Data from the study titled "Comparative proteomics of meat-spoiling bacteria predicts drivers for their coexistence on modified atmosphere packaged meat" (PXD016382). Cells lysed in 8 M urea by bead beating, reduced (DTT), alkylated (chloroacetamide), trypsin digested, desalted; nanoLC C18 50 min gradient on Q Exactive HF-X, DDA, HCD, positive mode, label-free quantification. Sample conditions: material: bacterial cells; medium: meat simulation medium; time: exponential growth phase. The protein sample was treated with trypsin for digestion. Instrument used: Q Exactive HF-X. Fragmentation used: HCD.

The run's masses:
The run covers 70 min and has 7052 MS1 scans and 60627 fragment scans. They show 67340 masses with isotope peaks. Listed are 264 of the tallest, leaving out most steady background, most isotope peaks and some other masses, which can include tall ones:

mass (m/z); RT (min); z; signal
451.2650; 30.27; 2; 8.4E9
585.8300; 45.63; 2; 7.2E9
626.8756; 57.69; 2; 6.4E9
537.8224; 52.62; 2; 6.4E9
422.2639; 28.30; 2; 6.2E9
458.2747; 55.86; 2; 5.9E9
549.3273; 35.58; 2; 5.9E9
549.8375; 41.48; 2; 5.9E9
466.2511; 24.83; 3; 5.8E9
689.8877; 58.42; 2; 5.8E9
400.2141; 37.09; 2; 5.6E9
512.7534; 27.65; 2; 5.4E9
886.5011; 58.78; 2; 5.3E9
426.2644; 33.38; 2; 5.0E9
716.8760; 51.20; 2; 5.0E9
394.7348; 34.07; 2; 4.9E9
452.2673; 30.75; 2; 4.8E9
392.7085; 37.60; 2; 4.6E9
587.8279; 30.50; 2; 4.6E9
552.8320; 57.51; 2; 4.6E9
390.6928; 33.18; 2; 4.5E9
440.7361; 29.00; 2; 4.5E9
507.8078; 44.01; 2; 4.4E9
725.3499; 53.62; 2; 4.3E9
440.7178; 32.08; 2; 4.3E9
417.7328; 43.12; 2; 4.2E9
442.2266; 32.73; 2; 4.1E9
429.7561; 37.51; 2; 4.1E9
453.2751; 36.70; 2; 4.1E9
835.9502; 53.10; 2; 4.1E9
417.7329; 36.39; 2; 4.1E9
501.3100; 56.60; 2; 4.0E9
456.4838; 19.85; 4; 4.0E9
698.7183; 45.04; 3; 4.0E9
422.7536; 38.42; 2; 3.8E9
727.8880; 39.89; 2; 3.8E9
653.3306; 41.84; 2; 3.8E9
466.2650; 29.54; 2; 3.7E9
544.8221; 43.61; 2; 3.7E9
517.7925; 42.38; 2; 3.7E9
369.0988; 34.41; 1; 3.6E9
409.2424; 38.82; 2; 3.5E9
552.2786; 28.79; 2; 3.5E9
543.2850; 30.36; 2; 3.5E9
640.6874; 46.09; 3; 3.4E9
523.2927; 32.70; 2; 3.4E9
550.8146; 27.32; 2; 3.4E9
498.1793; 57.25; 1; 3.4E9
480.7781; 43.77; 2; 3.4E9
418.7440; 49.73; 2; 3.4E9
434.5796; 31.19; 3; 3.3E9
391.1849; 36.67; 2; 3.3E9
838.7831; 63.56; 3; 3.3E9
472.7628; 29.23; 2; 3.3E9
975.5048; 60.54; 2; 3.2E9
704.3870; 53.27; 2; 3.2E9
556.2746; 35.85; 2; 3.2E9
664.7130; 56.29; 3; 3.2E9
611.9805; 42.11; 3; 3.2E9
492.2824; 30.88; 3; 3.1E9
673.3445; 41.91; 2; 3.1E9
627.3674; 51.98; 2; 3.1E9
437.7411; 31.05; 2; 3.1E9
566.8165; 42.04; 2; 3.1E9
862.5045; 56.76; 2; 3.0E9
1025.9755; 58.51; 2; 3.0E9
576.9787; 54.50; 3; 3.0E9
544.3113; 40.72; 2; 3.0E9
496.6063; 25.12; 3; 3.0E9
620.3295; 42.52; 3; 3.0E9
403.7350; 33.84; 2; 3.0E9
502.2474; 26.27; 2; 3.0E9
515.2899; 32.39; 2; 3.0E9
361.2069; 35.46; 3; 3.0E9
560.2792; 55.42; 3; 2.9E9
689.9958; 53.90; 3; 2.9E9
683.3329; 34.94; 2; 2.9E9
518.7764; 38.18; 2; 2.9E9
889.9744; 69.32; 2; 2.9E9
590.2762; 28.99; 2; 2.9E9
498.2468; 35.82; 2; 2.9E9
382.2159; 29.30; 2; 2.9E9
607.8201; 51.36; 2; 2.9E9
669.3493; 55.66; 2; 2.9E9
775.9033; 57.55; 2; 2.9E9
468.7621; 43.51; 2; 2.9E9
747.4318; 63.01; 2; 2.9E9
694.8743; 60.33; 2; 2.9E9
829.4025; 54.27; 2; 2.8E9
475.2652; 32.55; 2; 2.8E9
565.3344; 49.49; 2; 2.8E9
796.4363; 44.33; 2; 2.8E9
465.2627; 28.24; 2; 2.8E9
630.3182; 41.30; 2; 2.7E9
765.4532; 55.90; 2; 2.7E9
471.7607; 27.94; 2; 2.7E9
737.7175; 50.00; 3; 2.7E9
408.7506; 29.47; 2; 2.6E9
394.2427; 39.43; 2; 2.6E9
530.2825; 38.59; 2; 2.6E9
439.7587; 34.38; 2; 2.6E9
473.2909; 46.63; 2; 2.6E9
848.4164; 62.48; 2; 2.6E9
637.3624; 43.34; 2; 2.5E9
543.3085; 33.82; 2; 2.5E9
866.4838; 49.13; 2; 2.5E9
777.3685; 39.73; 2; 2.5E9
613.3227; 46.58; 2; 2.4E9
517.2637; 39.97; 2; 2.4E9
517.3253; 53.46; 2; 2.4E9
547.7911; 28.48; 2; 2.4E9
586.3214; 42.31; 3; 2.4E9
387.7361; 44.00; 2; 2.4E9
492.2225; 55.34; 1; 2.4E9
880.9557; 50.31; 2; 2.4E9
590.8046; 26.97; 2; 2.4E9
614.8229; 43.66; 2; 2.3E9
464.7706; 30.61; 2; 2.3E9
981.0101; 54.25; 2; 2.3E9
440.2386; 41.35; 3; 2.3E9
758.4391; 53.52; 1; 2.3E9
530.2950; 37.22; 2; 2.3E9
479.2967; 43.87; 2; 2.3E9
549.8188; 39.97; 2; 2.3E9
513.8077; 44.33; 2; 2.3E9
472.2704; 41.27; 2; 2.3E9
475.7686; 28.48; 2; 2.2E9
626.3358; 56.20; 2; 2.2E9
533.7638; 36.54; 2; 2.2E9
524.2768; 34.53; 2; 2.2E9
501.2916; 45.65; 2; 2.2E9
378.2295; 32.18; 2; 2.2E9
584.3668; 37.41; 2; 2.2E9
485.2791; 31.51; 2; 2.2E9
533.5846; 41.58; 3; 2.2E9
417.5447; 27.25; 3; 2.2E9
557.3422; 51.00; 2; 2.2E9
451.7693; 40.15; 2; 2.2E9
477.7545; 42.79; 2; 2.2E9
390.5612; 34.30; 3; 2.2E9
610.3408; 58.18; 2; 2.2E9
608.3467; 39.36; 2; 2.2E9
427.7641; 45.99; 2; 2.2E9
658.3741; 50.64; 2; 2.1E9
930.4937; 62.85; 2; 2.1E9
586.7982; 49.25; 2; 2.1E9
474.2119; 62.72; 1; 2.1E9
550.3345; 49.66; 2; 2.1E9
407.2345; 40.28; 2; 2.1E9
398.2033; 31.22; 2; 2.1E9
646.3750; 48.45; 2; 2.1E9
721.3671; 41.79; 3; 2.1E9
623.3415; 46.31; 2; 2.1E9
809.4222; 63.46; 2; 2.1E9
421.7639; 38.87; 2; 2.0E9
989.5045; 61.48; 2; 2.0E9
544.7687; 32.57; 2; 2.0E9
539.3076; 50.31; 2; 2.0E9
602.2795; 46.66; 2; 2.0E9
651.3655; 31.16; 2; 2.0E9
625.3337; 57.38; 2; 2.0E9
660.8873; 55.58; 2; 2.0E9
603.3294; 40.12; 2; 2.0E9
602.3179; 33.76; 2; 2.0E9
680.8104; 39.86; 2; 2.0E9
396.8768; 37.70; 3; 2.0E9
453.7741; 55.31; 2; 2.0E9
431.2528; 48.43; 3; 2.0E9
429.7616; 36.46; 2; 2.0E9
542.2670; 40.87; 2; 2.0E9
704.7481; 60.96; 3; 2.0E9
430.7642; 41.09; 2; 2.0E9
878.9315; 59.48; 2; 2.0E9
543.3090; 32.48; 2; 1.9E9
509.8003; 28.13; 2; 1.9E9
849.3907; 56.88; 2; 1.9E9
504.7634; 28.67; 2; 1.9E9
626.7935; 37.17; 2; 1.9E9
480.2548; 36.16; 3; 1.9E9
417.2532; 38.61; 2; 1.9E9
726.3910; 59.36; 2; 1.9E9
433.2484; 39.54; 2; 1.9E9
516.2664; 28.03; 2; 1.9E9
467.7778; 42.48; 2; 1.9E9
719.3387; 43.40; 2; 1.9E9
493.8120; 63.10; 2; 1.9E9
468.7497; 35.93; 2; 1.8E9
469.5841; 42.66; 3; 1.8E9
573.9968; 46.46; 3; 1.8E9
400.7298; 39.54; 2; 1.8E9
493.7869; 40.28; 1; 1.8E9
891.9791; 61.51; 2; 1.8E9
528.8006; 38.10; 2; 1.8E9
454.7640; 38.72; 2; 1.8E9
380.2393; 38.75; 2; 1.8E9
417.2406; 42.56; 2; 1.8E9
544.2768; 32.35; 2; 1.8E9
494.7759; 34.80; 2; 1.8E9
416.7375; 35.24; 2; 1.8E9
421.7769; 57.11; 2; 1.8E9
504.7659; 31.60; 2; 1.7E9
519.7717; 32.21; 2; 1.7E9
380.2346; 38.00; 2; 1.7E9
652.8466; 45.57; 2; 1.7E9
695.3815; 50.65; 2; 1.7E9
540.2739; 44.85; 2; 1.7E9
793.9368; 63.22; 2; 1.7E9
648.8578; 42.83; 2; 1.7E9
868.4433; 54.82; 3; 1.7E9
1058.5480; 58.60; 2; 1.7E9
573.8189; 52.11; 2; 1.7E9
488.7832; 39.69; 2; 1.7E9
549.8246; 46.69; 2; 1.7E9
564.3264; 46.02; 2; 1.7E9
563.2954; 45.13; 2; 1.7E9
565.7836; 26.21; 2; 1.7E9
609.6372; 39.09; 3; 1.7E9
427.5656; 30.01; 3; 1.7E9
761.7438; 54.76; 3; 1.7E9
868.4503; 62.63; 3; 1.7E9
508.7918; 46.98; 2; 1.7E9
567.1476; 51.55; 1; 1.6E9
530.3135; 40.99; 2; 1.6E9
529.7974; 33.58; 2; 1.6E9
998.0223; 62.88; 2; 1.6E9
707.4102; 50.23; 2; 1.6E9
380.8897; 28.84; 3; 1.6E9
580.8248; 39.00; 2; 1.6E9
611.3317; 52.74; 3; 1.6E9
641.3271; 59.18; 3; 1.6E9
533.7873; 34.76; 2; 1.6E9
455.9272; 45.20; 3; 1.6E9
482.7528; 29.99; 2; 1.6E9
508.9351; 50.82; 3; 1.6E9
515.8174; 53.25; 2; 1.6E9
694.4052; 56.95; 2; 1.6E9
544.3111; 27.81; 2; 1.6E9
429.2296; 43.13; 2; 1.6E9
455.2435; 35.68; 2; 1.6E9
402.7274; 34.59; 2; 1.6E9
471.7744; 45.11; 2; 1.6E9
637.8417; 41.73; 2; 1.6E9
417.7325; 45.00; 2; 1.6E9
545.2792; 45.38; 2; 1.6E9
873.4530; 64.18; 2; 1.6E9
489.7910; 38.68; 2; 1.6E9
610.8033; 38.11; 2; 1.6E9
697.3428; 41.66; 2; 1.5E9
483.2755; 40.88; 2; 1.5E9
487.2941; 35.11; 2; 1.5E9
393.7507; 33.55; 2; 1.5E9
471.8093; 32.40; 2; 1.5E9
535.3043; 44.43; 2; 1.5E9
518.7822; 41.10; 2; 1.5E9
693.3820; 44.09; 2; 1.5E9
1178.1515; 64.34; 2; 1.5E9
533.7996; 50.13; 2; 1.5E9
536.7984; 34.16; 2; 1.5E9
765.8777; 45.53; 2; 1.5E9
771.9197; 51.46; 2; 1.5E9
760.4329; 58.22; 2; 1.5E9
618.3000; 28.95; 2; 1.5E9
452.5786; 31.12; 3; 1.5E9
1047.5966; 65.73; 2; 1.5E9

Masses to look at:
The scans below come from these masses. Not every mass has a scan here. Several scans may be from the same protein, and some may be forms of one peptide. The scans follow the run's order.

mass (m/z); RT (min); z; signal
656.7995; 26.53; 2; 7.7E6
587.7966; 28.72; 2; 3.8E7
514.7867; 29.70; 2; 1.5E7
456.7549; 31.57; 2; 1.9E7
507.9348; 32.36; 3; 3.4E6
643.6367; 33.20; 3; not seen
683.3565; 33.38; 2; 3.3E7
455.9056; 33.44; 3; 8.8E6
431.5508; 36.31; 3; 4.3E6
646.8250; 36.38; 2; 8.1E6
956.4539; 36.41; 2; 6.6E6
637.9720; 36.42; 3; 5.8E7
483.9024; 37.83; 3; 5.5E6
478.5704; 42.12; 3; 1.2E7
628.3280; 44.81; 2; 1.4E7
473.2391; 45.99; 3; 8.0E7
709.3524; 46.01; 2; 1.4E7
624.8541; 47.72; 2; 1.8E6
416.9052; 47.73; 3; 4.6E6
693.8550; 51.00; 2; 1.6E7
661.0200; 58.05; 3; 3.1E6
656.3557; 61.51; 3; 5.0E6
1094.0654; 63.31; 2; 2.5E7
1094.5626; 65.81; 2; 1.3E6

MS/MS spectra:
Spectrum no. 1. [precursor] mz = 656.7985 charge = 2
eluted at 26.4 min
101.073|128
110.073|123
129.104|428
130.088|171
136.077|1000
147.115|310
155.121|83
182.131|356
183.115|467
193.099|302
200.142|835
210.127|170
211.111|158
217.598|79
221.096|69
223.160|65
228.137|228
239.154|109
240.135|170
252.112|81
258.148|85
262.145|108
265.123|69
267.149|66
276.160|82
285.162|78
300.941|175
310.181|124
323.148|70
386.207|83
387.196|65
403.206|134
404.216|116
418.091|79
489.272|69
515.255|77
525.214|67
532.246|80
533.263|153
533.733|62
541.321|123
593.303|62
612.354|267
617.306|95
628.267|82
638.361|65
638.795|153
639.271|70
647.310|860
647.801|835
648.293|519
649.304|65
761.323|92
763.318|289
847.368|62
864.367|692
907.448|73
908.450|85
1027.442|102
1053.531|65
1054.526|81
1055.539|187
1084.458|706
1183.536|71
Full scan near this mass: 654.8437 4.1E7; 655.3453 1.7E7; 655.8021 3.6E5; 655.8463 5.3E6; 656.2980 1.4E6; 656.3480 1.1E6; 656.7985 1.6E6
First choice: QVGYTDDEQEK via the M+1 peak
Assignment confidence: very high, 99%
Peak labels:
101.073	a1
129.104	y1-18
130.088	y1-17
136.077	Imm-Y
147.115	y1
193.099	internal GY-28
200.142	a2
210.127	b2-18
211.111	b2-17
221.096	internal GY
228.137	b2
258.148	y2-18
265.123	internal YT
267.149	b3-18
276.160	y2
285.162	b3
386.207	y3-18
387.196	y3-17
404.216	y3
515.255	y4-18
532.246	b5-17
533.263	y4
533.733	y9-18^2
648.293	y5
761.323	b7-18
763.318	y6
864.367	y7
1027.442	y8
1084.458	y9
1183.536	y10

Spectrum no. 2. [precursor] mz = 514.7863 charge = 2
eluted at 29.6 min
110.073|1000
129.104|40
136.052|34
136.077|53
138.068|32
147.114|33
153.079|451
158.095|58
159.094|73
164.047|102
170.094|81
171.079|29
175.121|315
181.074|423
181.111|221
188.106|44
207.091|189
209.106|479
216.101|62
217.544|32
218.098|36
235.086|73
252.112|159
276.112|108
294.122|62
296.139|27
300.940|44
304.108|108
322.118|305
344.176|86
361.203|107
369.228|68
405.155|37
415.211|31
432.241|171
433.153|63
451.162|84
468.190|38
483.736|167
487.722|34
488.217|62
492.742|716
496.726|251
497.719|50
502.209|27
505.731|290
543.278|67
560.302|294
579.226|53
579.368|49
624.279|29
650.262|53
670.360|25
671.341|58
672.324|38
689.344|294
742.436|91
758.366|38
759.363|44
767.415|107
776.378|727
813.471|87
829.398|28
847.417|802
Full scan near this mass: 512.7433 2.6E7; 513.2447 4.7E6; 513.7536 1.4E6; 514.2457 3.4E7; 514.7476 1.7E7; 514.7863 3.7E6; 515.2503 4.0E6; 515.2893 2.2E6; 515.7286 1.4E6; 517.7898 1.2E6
First choice: NTAYYLKR
Assignment confidence: high, 90%
Peak labels:
136.077	Imm-Y
158.095	y1-17
175.121	y1
188.106	a2
216.101	b2
579.368	y4
742.436	y5
813.471	y6

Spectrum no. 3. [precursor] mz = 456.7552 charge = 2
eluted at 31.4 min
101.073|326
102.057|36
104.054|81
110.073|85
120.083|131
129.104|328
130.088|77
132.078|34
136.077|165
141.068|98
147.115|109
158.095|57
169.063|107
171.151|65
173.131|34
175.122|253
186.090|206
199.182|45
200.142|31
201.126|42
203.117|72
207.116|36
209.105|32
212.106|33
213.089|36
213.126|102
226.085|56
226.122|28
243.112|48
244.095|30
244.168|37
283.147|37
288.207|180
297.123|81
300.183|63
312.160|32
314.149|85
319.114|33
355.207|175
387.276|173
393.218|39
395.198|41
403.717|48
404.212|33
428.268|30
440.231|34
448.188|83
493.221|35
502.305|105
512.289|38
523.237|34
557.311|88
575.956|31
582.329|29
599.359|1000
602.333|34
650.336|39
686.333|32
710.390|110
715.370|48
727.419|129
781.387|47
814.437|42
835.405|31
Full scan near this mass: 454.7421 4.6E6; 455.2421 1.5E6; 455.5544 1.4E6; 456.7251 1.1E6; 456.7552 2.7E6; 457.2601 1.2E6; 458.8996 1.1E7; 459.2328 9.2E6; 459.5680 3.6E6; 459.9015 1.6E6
First choice: ANQPDVLR
Assignment confidence: very high, 99%
Peak labels:
101.073	Imm-Q
158.095	a2
169.063	b2-17
175.122	y1
186.090	b2
213.089	internal PD
226.122	internal QP
243.112	internal NQ
288.207	y2
297.123	b3-17
300.183	y5^2
312.160	internal PDV
314.149	b3
355.207	y6-18^2
387.276	y3
502.305	y4
582.329	y5-17
599.359	y5
710.390	y6-17
727.419	y6

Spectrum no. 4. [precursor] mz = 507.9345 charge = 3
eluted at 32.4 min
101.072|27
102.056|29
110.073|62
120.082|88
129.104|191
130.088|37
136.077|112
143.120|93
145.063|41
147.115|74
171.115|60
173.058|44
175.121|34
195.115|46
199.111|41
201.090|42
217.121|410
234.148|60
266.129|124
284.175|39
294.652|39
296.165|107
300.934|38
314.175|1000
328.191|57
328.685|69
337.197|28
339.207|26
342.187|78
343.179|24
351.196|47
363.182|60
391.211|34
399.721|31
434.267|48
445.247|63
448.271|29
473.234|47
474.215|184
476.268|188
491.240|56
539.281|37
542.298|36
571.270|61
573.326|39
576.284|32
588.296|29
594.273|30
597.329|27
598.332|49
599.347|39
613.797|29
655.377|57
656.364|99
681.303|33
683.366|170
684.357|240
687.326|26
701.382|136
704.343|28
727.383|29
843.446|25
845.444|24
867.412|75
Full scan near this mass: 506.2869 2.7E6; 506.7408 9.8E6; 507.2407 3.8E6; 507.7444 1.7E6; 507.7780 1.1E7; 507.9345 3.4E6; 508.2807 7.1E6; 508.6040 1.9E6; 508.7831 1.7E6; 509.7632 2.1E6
First choice: TKTNPLYQYEHK
Assignment confidence: very high, 99%
Peak labels:
101.072	Imm-Q
102.056	Imm-E
110.073	Imm-H
129.104	y1-18
130.088	y1-17
136.077	Imm-Y
147.115	y1
284.175	y2
314.175	b3-17
328.191	b6^2
445.247	b4
539.281	y8^2
542.298	b5
576.284	y4
655.377	b6
687.326	y5-17
704.343	y5
867.412	y6

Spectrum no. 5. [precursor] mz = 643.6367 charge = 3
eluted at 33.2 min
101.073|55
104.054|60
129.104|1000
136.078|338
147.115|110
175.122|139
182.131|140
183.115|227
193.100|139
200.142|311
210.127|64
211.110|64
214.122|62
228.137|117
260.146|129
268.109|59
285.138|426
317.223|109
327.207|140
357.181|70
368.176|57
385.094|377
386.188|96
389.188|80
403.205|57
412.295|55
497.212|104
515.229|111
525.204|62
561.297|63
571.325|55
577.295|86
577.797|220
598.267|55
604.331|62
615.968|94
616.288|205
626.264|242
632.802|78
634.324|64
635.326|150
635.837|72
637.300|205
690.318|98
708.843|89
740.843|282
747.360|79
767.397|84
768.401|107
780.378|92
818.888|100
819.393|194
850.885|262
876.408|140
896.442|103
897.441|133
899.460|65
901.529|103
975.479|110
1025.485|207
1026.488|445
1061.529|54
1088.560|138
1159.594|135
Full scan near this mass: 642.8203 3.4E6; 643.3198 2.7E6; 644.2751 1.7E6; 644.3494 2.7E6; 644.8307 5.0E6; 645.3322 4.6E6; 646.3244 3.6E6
First choice: QVGYTDDEQEKAEM[+15.9949]IR via the M+1 peak
Assignment confidence: high, 90%
Peak labels:
101.073	a1
104.054	Imm-M
136.078	Imm-Y
175.122	y1
200.142	a2
210.127	b2-18
211.110	b2-17
228.137	b2
571.325	y5-64
632.802	y10^2
635.326	y5
637.300	precursor-18^3
690.318	y11^2
708.843	y12-64^2
740.843	y12^2
818.888	y14-64^2
819.393	y14-64^2 M+1
850.885	y14^2

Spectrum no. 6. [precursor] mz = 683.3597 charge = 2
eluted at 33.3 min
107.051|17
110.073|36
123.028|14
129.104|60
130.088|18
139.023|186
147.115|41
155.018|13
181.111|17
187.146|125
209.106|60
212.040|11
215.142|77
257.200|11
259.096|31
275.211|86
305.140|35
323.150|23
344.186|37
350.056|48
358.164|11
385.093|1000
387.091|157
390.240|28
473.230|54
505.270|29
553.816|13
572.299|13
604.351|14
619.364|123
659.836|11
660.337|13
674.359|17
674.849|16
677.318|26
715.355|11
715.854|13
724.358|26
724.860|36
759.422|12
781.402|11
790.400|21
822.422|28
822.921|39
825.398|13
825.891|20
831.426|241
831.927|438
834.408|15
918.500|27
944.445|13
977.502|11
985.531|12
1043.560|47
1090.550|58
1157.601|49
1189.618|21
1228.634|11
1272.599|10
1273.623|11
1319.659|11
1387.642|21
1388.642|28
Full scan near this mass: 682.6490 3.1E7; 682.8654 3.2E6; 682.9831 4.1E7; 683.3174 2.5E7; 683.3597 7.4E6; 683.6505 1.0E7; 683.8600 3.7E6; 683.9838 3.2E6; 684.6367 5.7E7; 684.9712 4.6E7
First choice: HANPNLDVSVGSR
Assignment confidence: high, 90%
Peak labels:
110.073	Imm-H
181.111	a2
209.106	b2
305.140	b3-18
323.150	b3
505.270	y5
604.351	y6
674.359	precursor-18^2
674.849	precursor-17^2
1043.560	y10
1157.601	y11
1228.634	y12

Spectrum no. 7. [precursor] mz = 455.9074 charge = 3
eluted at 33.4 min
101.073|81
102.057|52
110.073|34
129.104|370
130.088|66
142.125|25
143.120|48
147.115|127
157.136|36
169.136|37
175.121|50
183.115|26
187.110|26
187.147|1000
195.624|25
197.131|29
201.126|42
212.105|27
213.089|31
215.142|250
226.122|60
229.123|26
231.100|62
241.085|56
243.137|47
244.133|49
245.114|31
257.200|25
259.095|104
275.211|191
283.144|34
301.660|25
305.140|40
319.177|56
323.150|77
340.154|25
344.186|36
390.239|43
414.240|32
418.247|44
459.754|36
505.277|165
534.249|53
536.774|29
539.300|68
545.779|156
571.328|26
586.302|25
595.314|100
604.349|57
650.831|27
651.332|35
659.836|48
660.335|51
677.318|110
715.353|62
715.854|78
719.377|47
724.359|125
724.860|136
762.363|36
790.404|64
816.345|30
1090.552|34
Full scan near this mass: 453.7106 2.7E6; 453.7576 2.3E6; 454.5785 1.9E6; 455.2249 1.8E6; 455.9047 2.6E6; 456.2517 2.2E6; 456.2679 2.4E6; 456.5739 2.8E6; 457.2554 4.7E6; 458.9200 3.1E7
The same neutral mass as scan 6, at another charge and at about the same time. Recurring here: that scan's b3, y5 and y6.
First choice: HANPNLDVSVGSR
Assignment confidence: high, 90%
Peak labels:
110.073	Imm-H
175.121	y1
305.140	b3-18
319.177	y3
323.150	b3
418.247	y4
505.277	y5
534.249	b5
604.349	y6
719.377	y7
762.363	b7

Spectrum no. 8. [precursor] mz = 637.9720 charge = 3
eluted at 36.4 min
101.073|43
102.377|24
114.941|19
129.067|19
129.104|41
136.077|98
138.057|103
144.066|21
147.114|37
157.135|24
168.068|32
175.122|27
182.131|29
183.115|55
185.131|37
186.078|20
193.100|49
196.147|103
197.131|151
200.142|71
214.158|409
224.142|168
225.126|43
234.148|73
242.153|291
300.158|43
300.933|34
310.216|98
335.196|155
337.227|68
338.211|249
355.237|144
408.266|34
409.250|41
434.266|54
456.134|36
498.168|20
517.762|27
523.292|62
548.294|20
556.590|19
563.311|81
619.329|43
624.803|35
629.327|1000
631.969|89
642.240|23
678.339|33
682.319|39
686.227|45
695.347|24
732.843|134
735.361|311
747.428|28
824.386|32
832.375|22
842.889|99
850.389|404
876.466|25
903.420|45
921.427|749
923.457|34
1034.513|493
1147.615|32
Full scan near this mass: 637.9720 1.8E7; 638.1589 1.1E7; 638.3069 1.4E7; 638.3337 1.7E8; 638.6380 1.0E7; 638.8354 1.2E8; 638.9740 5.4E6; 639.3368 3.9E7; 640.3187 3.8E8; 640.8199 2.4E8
First choice: QVGYTDDEQEKAEMIR
Assignment confidence: high, 90%
Peak labels:
101.073	a1
136.077	Imm-Y
175.122	y1
200.142	a2
548.294	y4
619.329	y5
624.803	y10^2
631.969	precursor-18^3
682.319	y11^2
732.843	y12^2
747.428	y6
842.889	y14^2
876.466	y7
Likely also present: QLIADGDEVTSK/2 at m/z 638.33, with y1 147.114, y2 234.148, b2 242.153, y3 335.196, b3 355.237, y4 434.266, y5 563.311, y6 678.339, y7 735.361, y8 850.389, y9 921.427, y10 1034.513

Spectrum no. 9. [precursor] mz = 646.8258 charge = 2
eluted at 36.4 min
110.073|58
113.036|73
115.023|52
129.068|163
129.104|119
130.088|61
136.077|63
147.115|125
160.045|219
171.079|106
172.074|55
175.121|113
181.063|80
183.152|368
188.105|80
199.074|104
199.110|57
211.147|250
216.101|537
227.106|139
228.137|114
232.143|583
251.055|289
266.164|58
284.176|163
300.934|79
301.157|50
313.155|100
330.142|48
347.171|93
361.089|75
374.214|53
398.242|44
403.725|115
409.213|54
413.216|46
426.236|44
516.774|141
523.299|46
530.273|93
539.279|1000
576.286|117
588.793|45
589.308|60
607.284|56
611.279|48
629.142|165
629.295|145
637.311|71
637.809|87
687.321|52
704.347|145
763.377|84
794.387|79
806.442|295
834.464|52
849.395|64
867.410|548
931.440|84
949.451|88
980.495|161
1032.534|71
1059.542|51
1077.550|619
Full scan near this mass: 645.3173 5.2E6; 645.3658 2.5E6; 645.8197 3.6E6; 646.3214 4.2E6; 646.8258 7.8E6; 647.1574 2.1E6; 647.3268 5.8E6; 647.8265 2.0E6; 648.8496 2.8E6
Compared with scan 4, this peptide measures about 229.14 Da lighter. Recurring here: that scan's y1, y2, y4, y5, y6 and y8^2. Shifted by that mass: scan 4's b4 to 216.101 (b2 here), b5 to 313.155 (b3 here), b6 to 426.236 (b4 here).
First choice: TNPLYQYEHK
Assignment confidence: very high, 99%
Peak labels:
110.073	Imm-H
129.104	y1-18
130.088	y1-17
136.077	Imm-Y
147.115	y1
183.152	internal PL-28
188.105	a2
199.074	b2-17
211.147	internal PL
216.101	b2
266.164	y2-18
284.176	y2
313.155	b3
374.214	internal PLY
398.242	a4
409.213	b4-17
413.216	y3
426.236	b4
530.273	y8-18^2
539.279	y8^2
576.286	y4
589.308	b5
687.321	y5-17
704.347	y5
794.387	internal PLYQYE
849.395	y6-18
867.410	y6
980.495	y7
1059.542	y8-18
1077.550	y8

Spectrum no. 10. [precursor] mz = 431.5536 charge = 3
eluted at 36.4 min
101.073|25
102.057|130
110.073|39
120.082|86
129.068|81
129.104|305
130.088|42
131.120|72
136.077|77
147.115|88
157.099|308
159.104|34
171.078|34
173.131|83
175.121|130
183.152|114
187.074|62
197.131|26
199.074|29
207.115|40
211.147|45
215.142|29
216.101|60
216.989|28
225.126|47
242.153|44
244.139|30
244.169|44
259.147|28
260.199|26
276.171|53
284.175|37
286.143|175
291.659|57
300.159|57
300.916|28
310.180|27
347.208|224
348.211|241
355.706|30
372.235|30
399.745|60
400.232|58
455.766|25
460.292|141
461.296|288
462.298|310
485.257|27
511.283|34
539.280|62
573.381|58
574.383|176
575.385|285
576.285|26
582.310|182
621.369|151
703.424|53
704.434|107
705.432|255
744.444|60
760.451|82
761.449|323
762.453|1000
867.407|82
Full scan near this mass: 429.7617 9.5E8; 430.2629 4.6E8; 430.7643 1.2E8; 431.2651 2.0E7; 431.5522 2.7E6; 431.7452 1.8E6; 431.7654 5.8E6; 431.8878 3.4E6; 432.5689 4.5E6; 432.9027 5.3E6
The same neutral mass as scan 9, in a different charge state and at about the same time. Recurring here: that scan's b2, y1, y2, y4, y6 and y8^2.
First choice: TNPLYQYEHK
Assignment confidence: high, 90%
Peak labels:
101.073	Imm-Q
102.057	Imm-E
110.073	Imm-H
129.104	y1-18
130.088	y1-17
136.077	Imm-Y
147.115	y1
199.074	b2-17
207.115	y3^2
216.101	b2
284.175	y2
539.280	y8^2
576.285	y4
867.407	y6

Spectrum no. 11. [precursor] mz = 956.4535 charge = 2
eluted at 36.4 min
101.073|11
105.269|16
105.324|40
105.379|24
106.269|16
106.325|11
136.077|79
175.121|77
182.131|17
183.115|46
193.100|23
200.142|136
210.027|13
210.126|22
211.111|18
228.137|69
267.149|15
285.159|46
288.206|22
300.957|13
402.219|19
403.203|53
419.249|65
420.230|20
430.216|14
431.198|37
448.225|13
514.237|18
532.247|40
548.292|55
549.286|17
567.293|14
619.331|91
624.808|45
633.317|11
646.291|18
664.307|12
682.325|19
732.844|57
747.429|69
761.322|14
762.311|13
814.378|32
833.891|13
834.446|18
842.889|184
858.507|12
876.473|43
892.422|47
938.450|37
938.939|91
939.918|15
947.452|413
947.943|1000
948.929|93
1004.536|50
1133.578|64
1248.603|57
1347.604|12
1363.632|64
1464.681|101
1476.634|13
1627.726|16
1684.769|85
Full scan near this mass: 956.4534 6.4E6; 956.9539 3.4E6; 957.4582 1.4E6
The same neutral mass as scan 8, at another charge and at about the same time. Recurring here: scan 8's y4, y5, y6, y7, y10^2, y11^2, y12^2 and y14^2.
First choice: QVGYTDDEQEKAEMIR
Assignment confidence: very high, 99%
Peak labels:
101.073	a1
136.077	Imm-Y
175.121	y1
200.142	a2
210.126	b2-18
211.111	b2-17
228.137	b2
267.149	b3-18
285.159	b3
288.206	y2
402.219	y3-17
419.249	y3
420.230	a4
430.216	b4-18
431.198	b4-17
448.225	b4
532.247	b5-17
548.292	y4
567.293	y9^2
619.331	y5
624.808	y10^2
646.291	b6-18
664.307	b6
682.325	y11^2
732.844	y12^2
747.429	y6
761.322	b7-18
762.311	b7-17
814.378	y13^2
833.891	y14-18^2
842.889	y14^2
876.473	y7
892.422	y15^2
947.452	precursor-18^2
947.943	precursor-17^2
1004.536	y8
1133.578	y9
1248.603	y10
1363.632	y11
1464.681	y12
1476.634	b13-17
1684.769	y14

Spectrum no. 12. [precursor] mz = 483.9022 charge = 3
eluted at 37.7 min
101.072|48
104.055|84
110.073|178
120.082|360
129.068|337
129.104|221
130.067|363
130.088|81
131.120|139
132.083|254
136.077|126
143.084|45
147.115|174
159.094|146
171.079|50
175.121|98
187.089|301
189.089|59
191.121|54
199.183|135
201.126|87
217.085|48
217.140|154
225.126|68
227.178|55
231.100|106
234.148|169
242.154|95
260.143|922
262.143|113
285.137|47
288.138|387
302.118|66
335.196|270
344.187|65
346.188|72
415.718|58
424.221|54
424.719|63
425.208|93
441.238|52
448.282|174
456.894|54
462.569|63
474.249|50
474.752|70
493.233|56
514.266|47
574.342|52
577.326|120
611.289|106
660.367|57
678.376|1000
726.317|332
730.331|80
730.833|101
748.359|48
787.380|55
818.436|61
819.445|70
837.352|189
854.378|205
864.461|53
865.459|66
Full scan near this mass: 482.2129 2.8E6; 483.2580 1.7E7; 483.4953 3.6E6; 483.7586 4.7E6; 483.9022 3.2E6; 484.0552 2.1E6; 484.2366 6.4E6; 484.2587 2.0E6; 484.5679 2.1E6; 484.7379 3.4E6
First choice: M[+15.9949]GIFHLNQM[+15.9949]GNR
Assignment confidence: high, 90%
Peak labels:
101.072	Imm-Q
104.055	Imm-M
110.073	Imm-H
120.082	Imm-F
175.121	y1
346.188	y3
493.233	y8^2

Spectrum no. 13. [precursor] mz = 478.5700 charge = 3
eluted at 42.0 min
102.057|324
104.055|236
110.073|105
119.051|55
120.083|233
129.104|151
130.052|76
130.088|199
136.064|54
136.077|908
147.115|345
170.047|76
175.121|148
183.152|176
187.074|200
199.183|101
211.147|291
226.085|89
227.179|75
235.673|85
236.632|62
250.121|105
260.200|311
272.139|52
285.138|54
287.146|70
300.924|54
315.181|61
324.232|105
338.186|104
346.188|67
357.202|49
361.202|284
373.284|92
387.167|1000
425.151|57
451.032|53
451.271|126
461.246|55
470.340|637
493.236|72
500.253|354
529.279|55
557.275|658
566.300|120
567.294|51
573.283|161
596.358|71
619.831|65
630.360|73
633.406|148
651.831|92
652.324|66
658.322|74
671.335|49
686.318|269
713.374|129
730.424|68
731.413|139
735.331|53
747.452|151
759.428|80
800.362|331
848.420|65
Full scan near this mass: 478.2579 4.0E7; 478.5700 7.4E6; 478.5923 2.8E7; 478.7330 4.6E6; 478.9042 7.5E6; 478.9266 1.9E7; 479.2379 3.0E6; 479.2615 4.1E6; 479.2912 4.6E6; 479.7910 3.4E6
Against scan 12, this peptide measures about 16.00 Da lighter. Shared peaks include scan 12's y1, y3 and y8^2.
First choice: MGIFHLNQM[+15.9949]GNR
Assignment confidence: high, 90%
Peak labels:
104.055	Imm-M
110.073	Imm-H
120.083	Imm-F
175.121	y1
272.139	y2-17
346.188	y3
461.246	y8-64^2
493.236	y8^2
619.831	y11-64^2
651.831	y11^2
671.335	y6-64
735.331	y6
848.420	y7
Likely also present: RDDLGENYPIIK/3 at m/z 478.26, with y1 147.115, y2 260.200, y3 373.284, b3 387.167, y4 470.340, b4 500.253, b5 557.275, y5 633.406, b6 686.318, y6 747.452, b7 800.362

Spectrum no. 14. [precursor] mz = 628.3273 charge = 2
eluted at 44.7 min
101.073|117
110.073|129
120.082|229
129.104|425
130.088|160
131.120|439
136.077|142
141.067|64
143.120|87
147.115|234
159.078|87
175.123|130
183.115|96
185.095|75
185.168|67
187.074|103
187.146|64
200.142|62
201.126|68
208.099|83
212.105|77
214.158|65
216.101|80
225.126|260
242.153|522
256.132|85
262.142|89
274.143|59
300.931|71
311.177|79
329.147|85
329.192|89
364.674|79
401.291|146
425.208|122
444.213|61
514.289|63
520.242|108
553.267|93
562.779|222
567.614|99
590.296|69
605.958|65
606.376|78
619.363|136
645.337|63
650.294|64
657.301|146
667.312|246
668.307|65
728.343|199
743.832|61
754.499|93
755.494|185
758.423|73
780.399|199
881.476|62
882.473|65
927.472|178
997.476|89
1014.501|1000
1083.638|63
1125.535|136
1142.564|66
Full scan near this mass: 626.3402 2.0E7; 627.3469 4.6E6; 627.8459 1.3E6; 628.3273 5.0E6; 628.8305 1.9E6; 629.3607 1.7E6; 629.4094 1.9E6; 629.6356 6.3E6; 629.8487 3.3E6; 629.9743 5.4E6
First choice: IQSFLNQYDK
Assignment confidence: very high, 99%
Peak labels:
101.073	Imm-Q
120.082	Imm-F
129.104	y1-18
130.088	y1-17
136.077	Imm-Y
147.115	y1
214.158	a2
216.101	internal QS
225.126	b2-17
242.153	b2
262.142	y2
311.177	b3-18
425.208	y3
553.267	y4
562.779	y9-18^2
667.312	y5
780.399	y6
927.472	y7
997.476	y8-17
1014.501	y8
1125.535	y9-17
1142.564	y9

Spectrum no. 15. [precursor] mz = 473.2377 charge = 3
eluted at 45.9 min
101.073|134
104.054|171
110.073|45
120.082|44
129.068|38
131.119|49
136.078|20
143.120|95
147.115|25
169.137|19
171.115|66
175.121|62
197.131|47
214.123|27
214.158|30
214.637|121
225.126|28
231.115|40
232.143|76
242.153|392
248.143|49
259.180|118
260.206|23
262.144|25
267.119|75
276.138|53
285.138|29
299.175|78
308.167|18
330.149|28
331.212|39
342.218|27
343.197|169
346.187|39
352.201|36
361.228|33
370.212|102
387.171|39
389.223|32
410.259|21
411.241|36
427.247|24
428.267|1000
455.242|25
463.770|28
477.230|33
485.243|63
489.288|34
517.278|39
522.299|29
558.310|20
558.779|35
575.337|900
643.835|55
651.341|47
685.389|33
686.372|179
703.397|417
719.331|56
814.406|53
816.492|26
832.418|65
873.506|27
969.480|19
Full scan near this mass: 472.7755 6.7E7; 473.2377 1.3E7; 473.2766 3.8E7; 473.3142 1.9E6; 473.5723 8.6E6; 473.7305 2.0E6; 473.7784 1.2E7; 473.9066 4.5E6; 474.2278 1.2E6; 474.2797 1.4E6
Compared with scan 13, this peptide measures about 16.00 Da lighter. Recurring here: scan 13's y1 and y3. Moved by the same mass, divided by the ion's charge: that scan's y6 to 719.331, y7 to 832.418, y8^2 to 485.243, y11^2 to 643.835.
First choice: MGIFHLNQMGNR
Assignment confidence: high, 90%
Peak labels:
101.073	Imm-Q
104.054	Imm-M
110.073	Imm-H
120.082	Imm-F
175.121	y1
346.187	y3
477.230	y4
485.243	y8^2
558.779	y9^2
643.835	y11^2
719.331	y6
832.418	y7
969.480	y8

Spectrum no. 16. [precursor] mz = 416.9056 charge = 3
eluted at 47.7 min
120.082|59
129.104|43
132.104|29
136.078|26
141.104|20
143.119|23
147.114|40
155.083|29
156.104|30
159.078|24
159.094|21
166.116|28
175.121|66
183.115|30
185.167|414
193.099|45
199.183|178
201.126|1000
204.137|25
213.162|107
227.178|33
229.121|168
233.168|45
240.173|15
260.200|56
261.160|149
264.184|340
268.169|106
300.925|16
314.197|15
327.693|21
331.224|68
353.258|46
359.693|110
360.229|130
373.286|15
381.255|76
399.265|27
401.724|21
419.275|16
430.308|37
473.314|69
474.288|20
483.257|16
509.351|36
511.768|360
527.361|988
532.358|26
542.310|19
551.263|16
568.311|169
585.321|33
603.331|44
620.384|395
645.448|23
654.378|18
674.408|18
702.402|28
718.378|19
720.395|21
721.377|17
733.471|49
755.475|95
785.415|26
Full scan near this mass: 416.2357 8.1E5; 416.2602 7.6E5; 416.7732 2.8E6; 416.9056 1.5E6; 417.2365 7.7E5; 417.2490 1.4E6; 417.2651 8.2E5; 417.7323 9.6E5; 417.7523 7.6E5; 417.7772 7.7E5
First choice: IIGYGWLDRR
Assignment confidence: very high, 99%
Peak labels:
136.078	Imm-Y
159.094	Imm-W
166.116	y2^2
175.121	y1
199.183	a2
227.178	b2
314.197	y2-17
331.224	y2
401.724	y6^2
483.257	y7^2
511.768	y8^2
542.310	y4-17
568.311	y9^2
785.415	y6-17

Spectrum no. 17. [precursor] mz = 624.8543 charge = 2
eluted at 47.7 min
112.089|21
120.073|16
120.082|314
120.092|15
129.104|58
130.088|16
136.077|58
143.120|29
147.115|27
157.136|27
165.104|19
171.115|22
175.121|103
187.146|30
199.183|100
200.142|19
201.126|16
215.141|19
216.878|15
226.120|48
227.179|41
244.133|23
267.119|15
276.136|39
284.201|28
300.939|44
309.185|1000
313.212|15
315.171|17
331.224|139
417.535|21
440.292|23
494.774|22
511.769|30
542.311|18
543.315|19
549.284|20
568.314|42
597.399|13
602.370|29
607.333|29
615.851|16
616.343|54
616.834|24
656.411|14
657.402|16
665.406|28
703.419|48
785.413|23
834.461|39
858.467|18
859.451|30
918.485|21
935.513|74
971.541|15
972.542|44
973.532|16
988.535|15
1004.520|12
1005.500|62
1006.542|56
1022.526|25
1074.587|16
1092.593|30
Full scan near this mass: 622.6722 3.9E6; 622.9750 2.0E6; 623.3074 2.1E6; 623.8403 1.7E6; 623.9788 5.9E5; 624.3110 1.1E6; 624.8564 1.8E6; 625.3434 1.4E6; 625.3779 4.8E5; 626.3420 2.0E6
Same neutral mass as scan 16, in a different charge state and at about the same time. Shared peaks include that scan's b2, y1, y2, y8^2 and y9^2.
First choice: IIGYGWLDRR
Assignment confidence: very high, 98%
Peak labels:
112.089	Imm-R-17
136.077	Imm-Y
175.121	y1
199.183	a2
227.179	b2
284.201	b3
313.212	y2-18
331.224	y2
511.769	y8^2
542.311	y4-17
568.314	y9^2
615.851	precursor-18^2
616.343	precursor-17^2
785.413	y6-17
918.485	b8
1004.520	y8-18
1005.500	y8-17
1022.526	y8
1074.587	b9
Likely also present: GSVATMTSNILR/2 at m/z 625.34, with b3 244.133, b4 315.171, y5 602.370, y6 703.419, y7 834.461, y8 935.513, y9 1006.542

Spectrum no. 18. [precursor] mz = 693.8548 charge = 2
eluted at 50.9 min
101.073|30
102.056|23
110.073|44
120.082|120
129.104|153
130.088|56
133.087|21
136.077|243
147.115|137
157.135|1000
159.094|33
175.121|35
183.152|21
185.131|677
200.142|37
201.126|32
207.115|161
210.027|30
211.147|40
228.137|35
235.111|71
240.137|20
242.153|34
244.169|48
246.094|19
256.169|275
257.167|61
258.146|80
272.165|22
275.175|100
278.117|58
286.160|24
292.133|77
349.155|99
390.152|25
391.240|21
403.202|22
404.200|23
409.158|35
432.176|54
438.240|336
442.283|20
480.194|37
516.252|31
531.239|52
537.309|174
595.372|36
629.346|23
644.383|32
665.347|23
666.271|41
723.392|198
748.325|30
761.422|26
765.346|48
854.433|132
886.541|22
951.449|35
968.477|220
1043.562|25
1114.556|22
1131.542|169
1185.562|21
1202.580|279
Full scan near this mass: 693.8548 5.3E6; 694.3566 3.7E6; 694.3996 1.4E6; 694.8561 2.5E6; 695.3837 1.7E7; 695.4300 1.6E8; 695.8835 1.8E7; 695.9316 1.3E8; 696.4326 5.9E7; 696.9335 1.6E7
First choice: AIAYNMWVYQK
Assignment confidence: very high, 99%
Peak labels:
101.073	Imm-Q
129.104	y1-18
130.088	y1-17
136.077	Imm-Y
147.115	y1
157.135	a2
159.094	Imm-W
185.131	b2
207.115	internal AY-28
235.111	internal AY
246.094	internal NM
256.169	b3
258.146	y2-17
275.175	y2
278.117	internal YN
286.160	internal WV
292.133	internal YQ
349.155	internal AYN
409.158	internal YNM
432.176	internal NMW
438.240	y3
480.194	internal AYNM
516.252	b5-17
537.309	y4
723.392	y5
854.433	y6
951.449	y7-17
968.477	y7
1131.542	y8
1185.562	y9-17
1202.580	y9

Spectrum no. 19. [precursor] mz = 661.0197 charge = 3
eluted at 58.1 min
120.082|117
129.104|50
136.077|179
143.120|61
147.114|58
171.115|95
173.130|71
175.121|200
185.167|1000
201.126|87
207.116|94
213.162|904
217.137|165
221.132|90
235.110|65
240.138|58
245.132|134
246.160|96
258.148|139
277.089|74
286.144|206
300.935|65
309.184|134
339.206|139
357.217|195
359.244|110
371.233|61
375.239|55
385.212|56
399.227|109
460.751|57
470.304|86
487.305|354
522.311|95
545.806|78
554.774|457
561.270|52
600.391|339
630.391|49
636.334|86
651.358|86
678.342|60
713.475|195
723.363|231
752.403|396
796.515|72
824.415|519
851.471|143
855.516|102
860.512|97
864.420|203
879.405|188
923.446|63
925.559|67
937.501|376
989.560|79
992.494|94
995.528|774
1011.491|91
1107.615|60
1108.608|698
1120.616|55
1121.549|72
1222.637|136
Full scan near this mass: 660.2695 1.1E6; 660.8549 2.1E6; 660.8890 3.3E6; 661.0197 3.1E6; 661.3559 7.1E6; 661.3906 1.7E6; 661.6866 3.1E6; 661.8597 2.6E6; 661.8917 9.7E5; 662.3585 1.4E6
First choice: LDHLNDNGLEM[+15.9949]LIQIAR
Assignment confidence: very high, 99%
Peak labels:
175.121	y1
201.126	a2
240.138	b4^2
246.160	y2
359.244	y3
487.305	y4
561.270	b10^2
600.391	y5
713.475	y6
796.515	y7-64
860.512	y7
879.405	b8
925.559	y8-64
989.560	y8
992.494	b9
1121.549	b10
Likely also present: LVIGSVTEFVTR/2 at m/z 660.89, with b2 213.162, y3 375.239, b5 470.304, y4 522.311, y5 651.358, y6 752.403, y7 851.471, y9 995.528, y10 1108.608

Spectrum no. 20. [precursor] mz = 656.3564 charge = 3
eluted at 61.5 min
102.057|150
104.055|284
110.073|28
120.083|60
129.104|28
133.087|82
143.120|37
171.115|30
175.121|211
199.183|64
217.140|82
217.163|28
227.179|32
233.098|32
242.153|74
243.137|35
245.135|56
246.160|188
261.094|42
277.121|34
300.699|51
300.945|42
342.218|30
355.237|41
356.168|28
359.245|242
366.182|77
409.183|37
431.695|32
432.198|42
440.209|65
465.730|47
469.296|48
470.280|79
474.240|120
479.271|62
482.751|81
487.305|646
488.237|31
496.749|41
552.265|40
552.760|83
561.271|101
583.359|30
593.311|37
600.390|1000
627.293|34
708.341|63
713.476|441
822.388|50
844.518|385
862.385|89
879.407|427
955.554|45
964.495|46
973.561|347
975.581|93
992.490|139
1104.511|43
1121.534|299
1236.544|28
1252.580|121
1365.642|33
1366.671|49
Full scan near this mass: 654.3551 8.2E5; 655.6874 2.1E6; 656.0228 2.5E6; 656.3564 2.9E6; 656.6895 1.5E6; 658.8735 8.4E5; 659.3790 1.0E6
First choice: LDHLNDNGLEMLIQIAR via the M+2 peak
Assignment confidence: very high, 99%
Peak labels:
102.057	Imm-E
104.055	Imm-M
110.073	Imm-H
143.120	internal GL-28
171.115	internal GL
175.121	y1
199.183	internal LI-28
217.140	internal ML-28
227.179	internal LI
233.098	internal EM-28
242.153	internal IQ
243.137	internal LE
245.135	internal ML
246.160	y2
261.094	internal EM
300.699	y5^2
342.218	y3-17
355.237	internal LIQ
359.245	y3
366.182	b3
431.695	b8-17^2
432.198	b8-17^2 M+1
440.209	b8^2
469.296	y4-18
470.280	y4-17
479.271	b4
487.305	y4
488.237	b9-17^2
496.749	b9^2
552.265	b10-18^2
552.760	b10-17^2
561.271	b10^2
583.359	y5-17
593.311	b5
600.390	y5
708.341	b6
713.476	y6
822.388	b7
844.518	y7
862.385	b8-17
879.407	b8
955.554	y8-18
964.495	a9
973.561	y8
992.490	b9
1104.511	b10-17
1121.534	b10
1252.580	b11

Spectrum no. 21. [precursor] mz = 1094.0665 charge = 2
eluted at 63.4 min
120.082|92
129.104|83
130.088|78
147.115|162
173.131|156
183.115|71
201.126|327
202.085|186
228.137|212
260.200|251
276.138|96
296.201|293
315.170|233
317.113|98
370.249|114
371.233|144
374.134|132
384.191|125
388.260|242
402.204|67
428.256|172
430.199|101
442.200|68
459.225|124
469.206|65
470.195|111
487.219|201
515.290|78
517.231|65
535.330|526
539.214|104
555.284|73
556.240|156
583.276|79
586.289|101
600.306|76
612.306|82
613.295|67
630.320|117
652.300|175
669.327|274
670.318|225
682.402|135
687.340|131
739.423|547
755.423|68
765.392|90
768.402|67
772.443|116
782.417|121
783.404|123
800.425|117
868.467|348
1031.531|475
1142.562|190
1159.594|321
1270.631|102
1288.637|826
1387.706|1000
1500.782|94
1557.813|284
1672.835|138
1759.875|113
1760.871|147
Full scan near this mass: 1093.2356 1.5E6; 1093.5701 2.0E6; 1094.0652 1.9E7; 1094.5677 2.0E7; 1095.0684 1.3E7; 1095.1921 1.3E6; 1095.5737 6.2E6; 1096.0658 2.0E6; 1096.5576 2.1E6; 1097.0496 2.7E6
First choice: LSINSDGIVEQYEGFFQLK
Assignment confidence: very high, 99%
Peak labels:
120.082	Imm-F
129.104	y1-18
130.088	y1-17
147.115	y1
173.131	a2
183.115	b2-18
201.126	b2
202.085	internal NS
228.137	internal IN
260.200	y2
276.138	internal FQ
296.201	b3-18
315.170	internal SIN
317.113	internal NSD
370.249	y3-18
371.233	y3-17
374.134	internal NSDG
388.260	y3
402.204	internal SINS
428.256	b4
430.199	internal INSD
515.290	b5
535.330	y4
612.306	b6-18
613.295	b6-17
630.320	b6
669.327	b7-18
670.318	b7-17
682.402	y5
687.340	b7
739.423	y6
782.417	b8-18
783.404	b8-17
800.425	b8
868.467	y7
1031.531	y8
1142.562	y9-17
1159.594	y9
1270.631	y10-18
1288.637	y10
1387.706	y11
1500.782	y12
1557.813	y13
1672.835	y14
1759.875	y15
1760.871	y15 M+1

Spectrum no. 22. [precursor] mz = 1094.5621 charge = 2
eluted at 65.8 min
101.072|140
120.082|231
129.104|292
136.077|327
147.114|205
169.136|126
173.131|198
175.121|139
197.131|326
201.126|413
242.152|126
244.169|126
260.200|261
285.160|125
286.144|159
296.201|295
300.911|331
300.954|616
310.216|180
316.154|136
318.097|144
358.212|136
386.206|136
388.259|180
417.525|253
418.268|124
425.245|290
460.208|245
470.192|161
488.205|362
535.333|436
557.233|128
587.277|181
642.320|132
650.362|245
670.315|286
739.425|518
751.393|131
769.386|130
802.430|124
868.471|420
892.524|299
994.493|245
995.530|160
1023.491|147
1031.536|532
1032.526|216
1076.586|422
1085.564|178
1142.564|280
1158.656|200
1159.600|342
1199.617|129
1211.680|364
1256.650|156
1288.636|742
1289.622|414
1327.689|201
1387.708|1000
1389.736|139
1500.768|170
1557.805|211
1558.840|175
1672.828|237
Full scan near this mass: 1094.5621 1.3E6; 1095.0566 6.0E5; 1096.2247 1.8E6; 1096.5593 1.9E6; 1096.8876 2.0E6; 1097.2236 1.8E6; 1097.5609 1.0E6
Compared with scan 21, this peptide measures about 0.99 Da heavier. Recurring here: scan 21's y7, y8, y9, y10, y11, y12, y13 and y14.
First choice: LSIN[+0.9840]SDGIVEQYEGFFQLK
Assignment confidence: moderate, 80%
Other possibilities: LSINSDGIVEQYEGFFQLK via the M+1 peak (very low, 15%)
Peak labels, assuming the first:
101.072	Imm-Q
120.082	Imm-F
129.104	y1-18
136.077	Imm-Y
147.114	y1
173.131	a2
201.126	b2
242.152	internal QL
260.200	y2
286.144	internal DGI
296.201	b3-18
316.154	internal SIN[+0.9840]
318.097	internal N[+0.9840]SD
388.259	y3
535.333	y4
670.315	b7-18
739.425	y6
868.471	y7
994.493	y17^2
1031.536	y8
1085.564	precursor-18^2
1142.564	y9-17
1159.600	y9
1288.636	y10
1387.708	y11
1500.768	y12
1557.805	y13
1672.828	y14

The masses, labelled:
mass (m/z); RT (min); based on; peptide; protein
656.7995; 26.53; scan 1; QVGYTDDEQEK via the M+1 peak; Glycoside hydrolase family 65 protein (A0AB35G164)
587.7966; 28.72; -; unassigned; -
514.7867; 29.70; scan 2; NTAYYLKR; Glycoside hydrolase family 65 protein (A0AB35G164)
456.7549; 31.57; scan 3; ANQPDVLR; Alpha/beta hydrolase (A0AB35FYF6)
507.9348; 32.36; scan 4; TKTNPLYQYEHK; Alpha/beta hydrolase (A0AB35FYF6)
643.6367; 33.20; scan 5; QVGYTDDEQEKAEM[+15.9949]IR via the M+1 peak; Glycoside hydrolase family 65 protein (A0AB35G164)
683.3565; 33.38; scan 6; HANPNLDVSVGSR; Glycoside hydrolase family 65 protein (A0AB35G164)
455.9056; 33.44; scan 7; HANPNLDVSVGSR; Glycoside hydrolase family 65 protein (A0AB35G164)
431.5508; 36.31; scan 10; TNPLYQYEHK; Alpha/beta hydrolase (A0AB35FYF6)
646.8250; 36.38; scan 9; TNPLYQYEHK; Alpha/beta hydrolase (A0AB35FYF6)
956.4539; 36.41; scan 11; QVGYTDDEQEKAEMIR; Glycoside hydrolase family 65 protein (A0AB35G164)
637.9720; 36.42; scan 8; QVGYTDDEQEKAEMIR; Glycoside hydrolase family 65 protein (A0AB35G164)
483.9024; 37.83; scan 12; M[+15.9949]GIFHLNQM[+15.9949]GNR; Glycoside hydrolase family 65 protein (A0AB35G164)
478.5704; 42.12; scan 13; MGIFHLNQM[+15.9949]GNR; Glycoside hydrolase family 65 protein (A0AB35G164)
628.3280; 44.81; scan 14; IQSFLNQYDK; Alpha/beta hydrolase (A0AB35FYF6)
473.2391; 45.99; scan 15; MGIFHLNQMGNR; Glycoside hydrolase family 65 protein (A0AB35G164)
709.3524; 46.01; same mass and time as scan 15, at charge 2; MGIFHLNQMGNR; Glycoside hydrolase family 65 protein (A0AB35G164)
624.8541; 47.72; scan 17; IIGYGWLDRR; Alpha/beta hydrolase (A0AB35FYF6)
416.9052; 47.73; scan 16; IIGYGWLDRR; Alpha/beta hydrolase (A0AB35FYF6)
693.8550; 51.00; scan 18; AIAYNMWVYQK; Glycoside hydrolase family 65 protein (A0AB35G164)
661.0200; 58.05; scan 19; LDHLNDNGLEM[+15.9949]LIQIAR; Glycoside hydrolase family 65 protein (A0AB35G164)
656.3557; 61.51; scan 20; LDHLNDNGLEMLIQIAR via the M+2 peak; Glycoside hydrolase family 65 protein (A0AB35G164)
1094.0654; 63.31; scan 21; LSINSDGIVEQYEGFFQLK; Glycoside hydrolase family 65 protein (A0AB35G164)
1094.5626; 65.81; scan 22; LSIN[+0.9840]SDGIVEQYEGFFQLK (uncertain); Glycoside hydrolase family 65 protein (A0AB35G164)

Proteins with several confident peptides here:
- Scans 1, 2, 5, 6, 7, 8, 11, 12, 13, 15, 18, 19, 20, 21 and 22: 8 peptides of Glycoside hydrolase family 65 protein (KII88_08555, A0AB35G164). These scans cover residues 309-333, 429-439, 444-460, 530-545, 550-568 and 638-645 of its 790 residues.
- Scans 3, 4, 9, 10, 14, 16 and 17: 5 peptides of Alpha/beta hydrolase (KII88_02225, A0AB35FYF6). These scans cover residues 37-56, 132-141 and 300-309 of its 309 residues.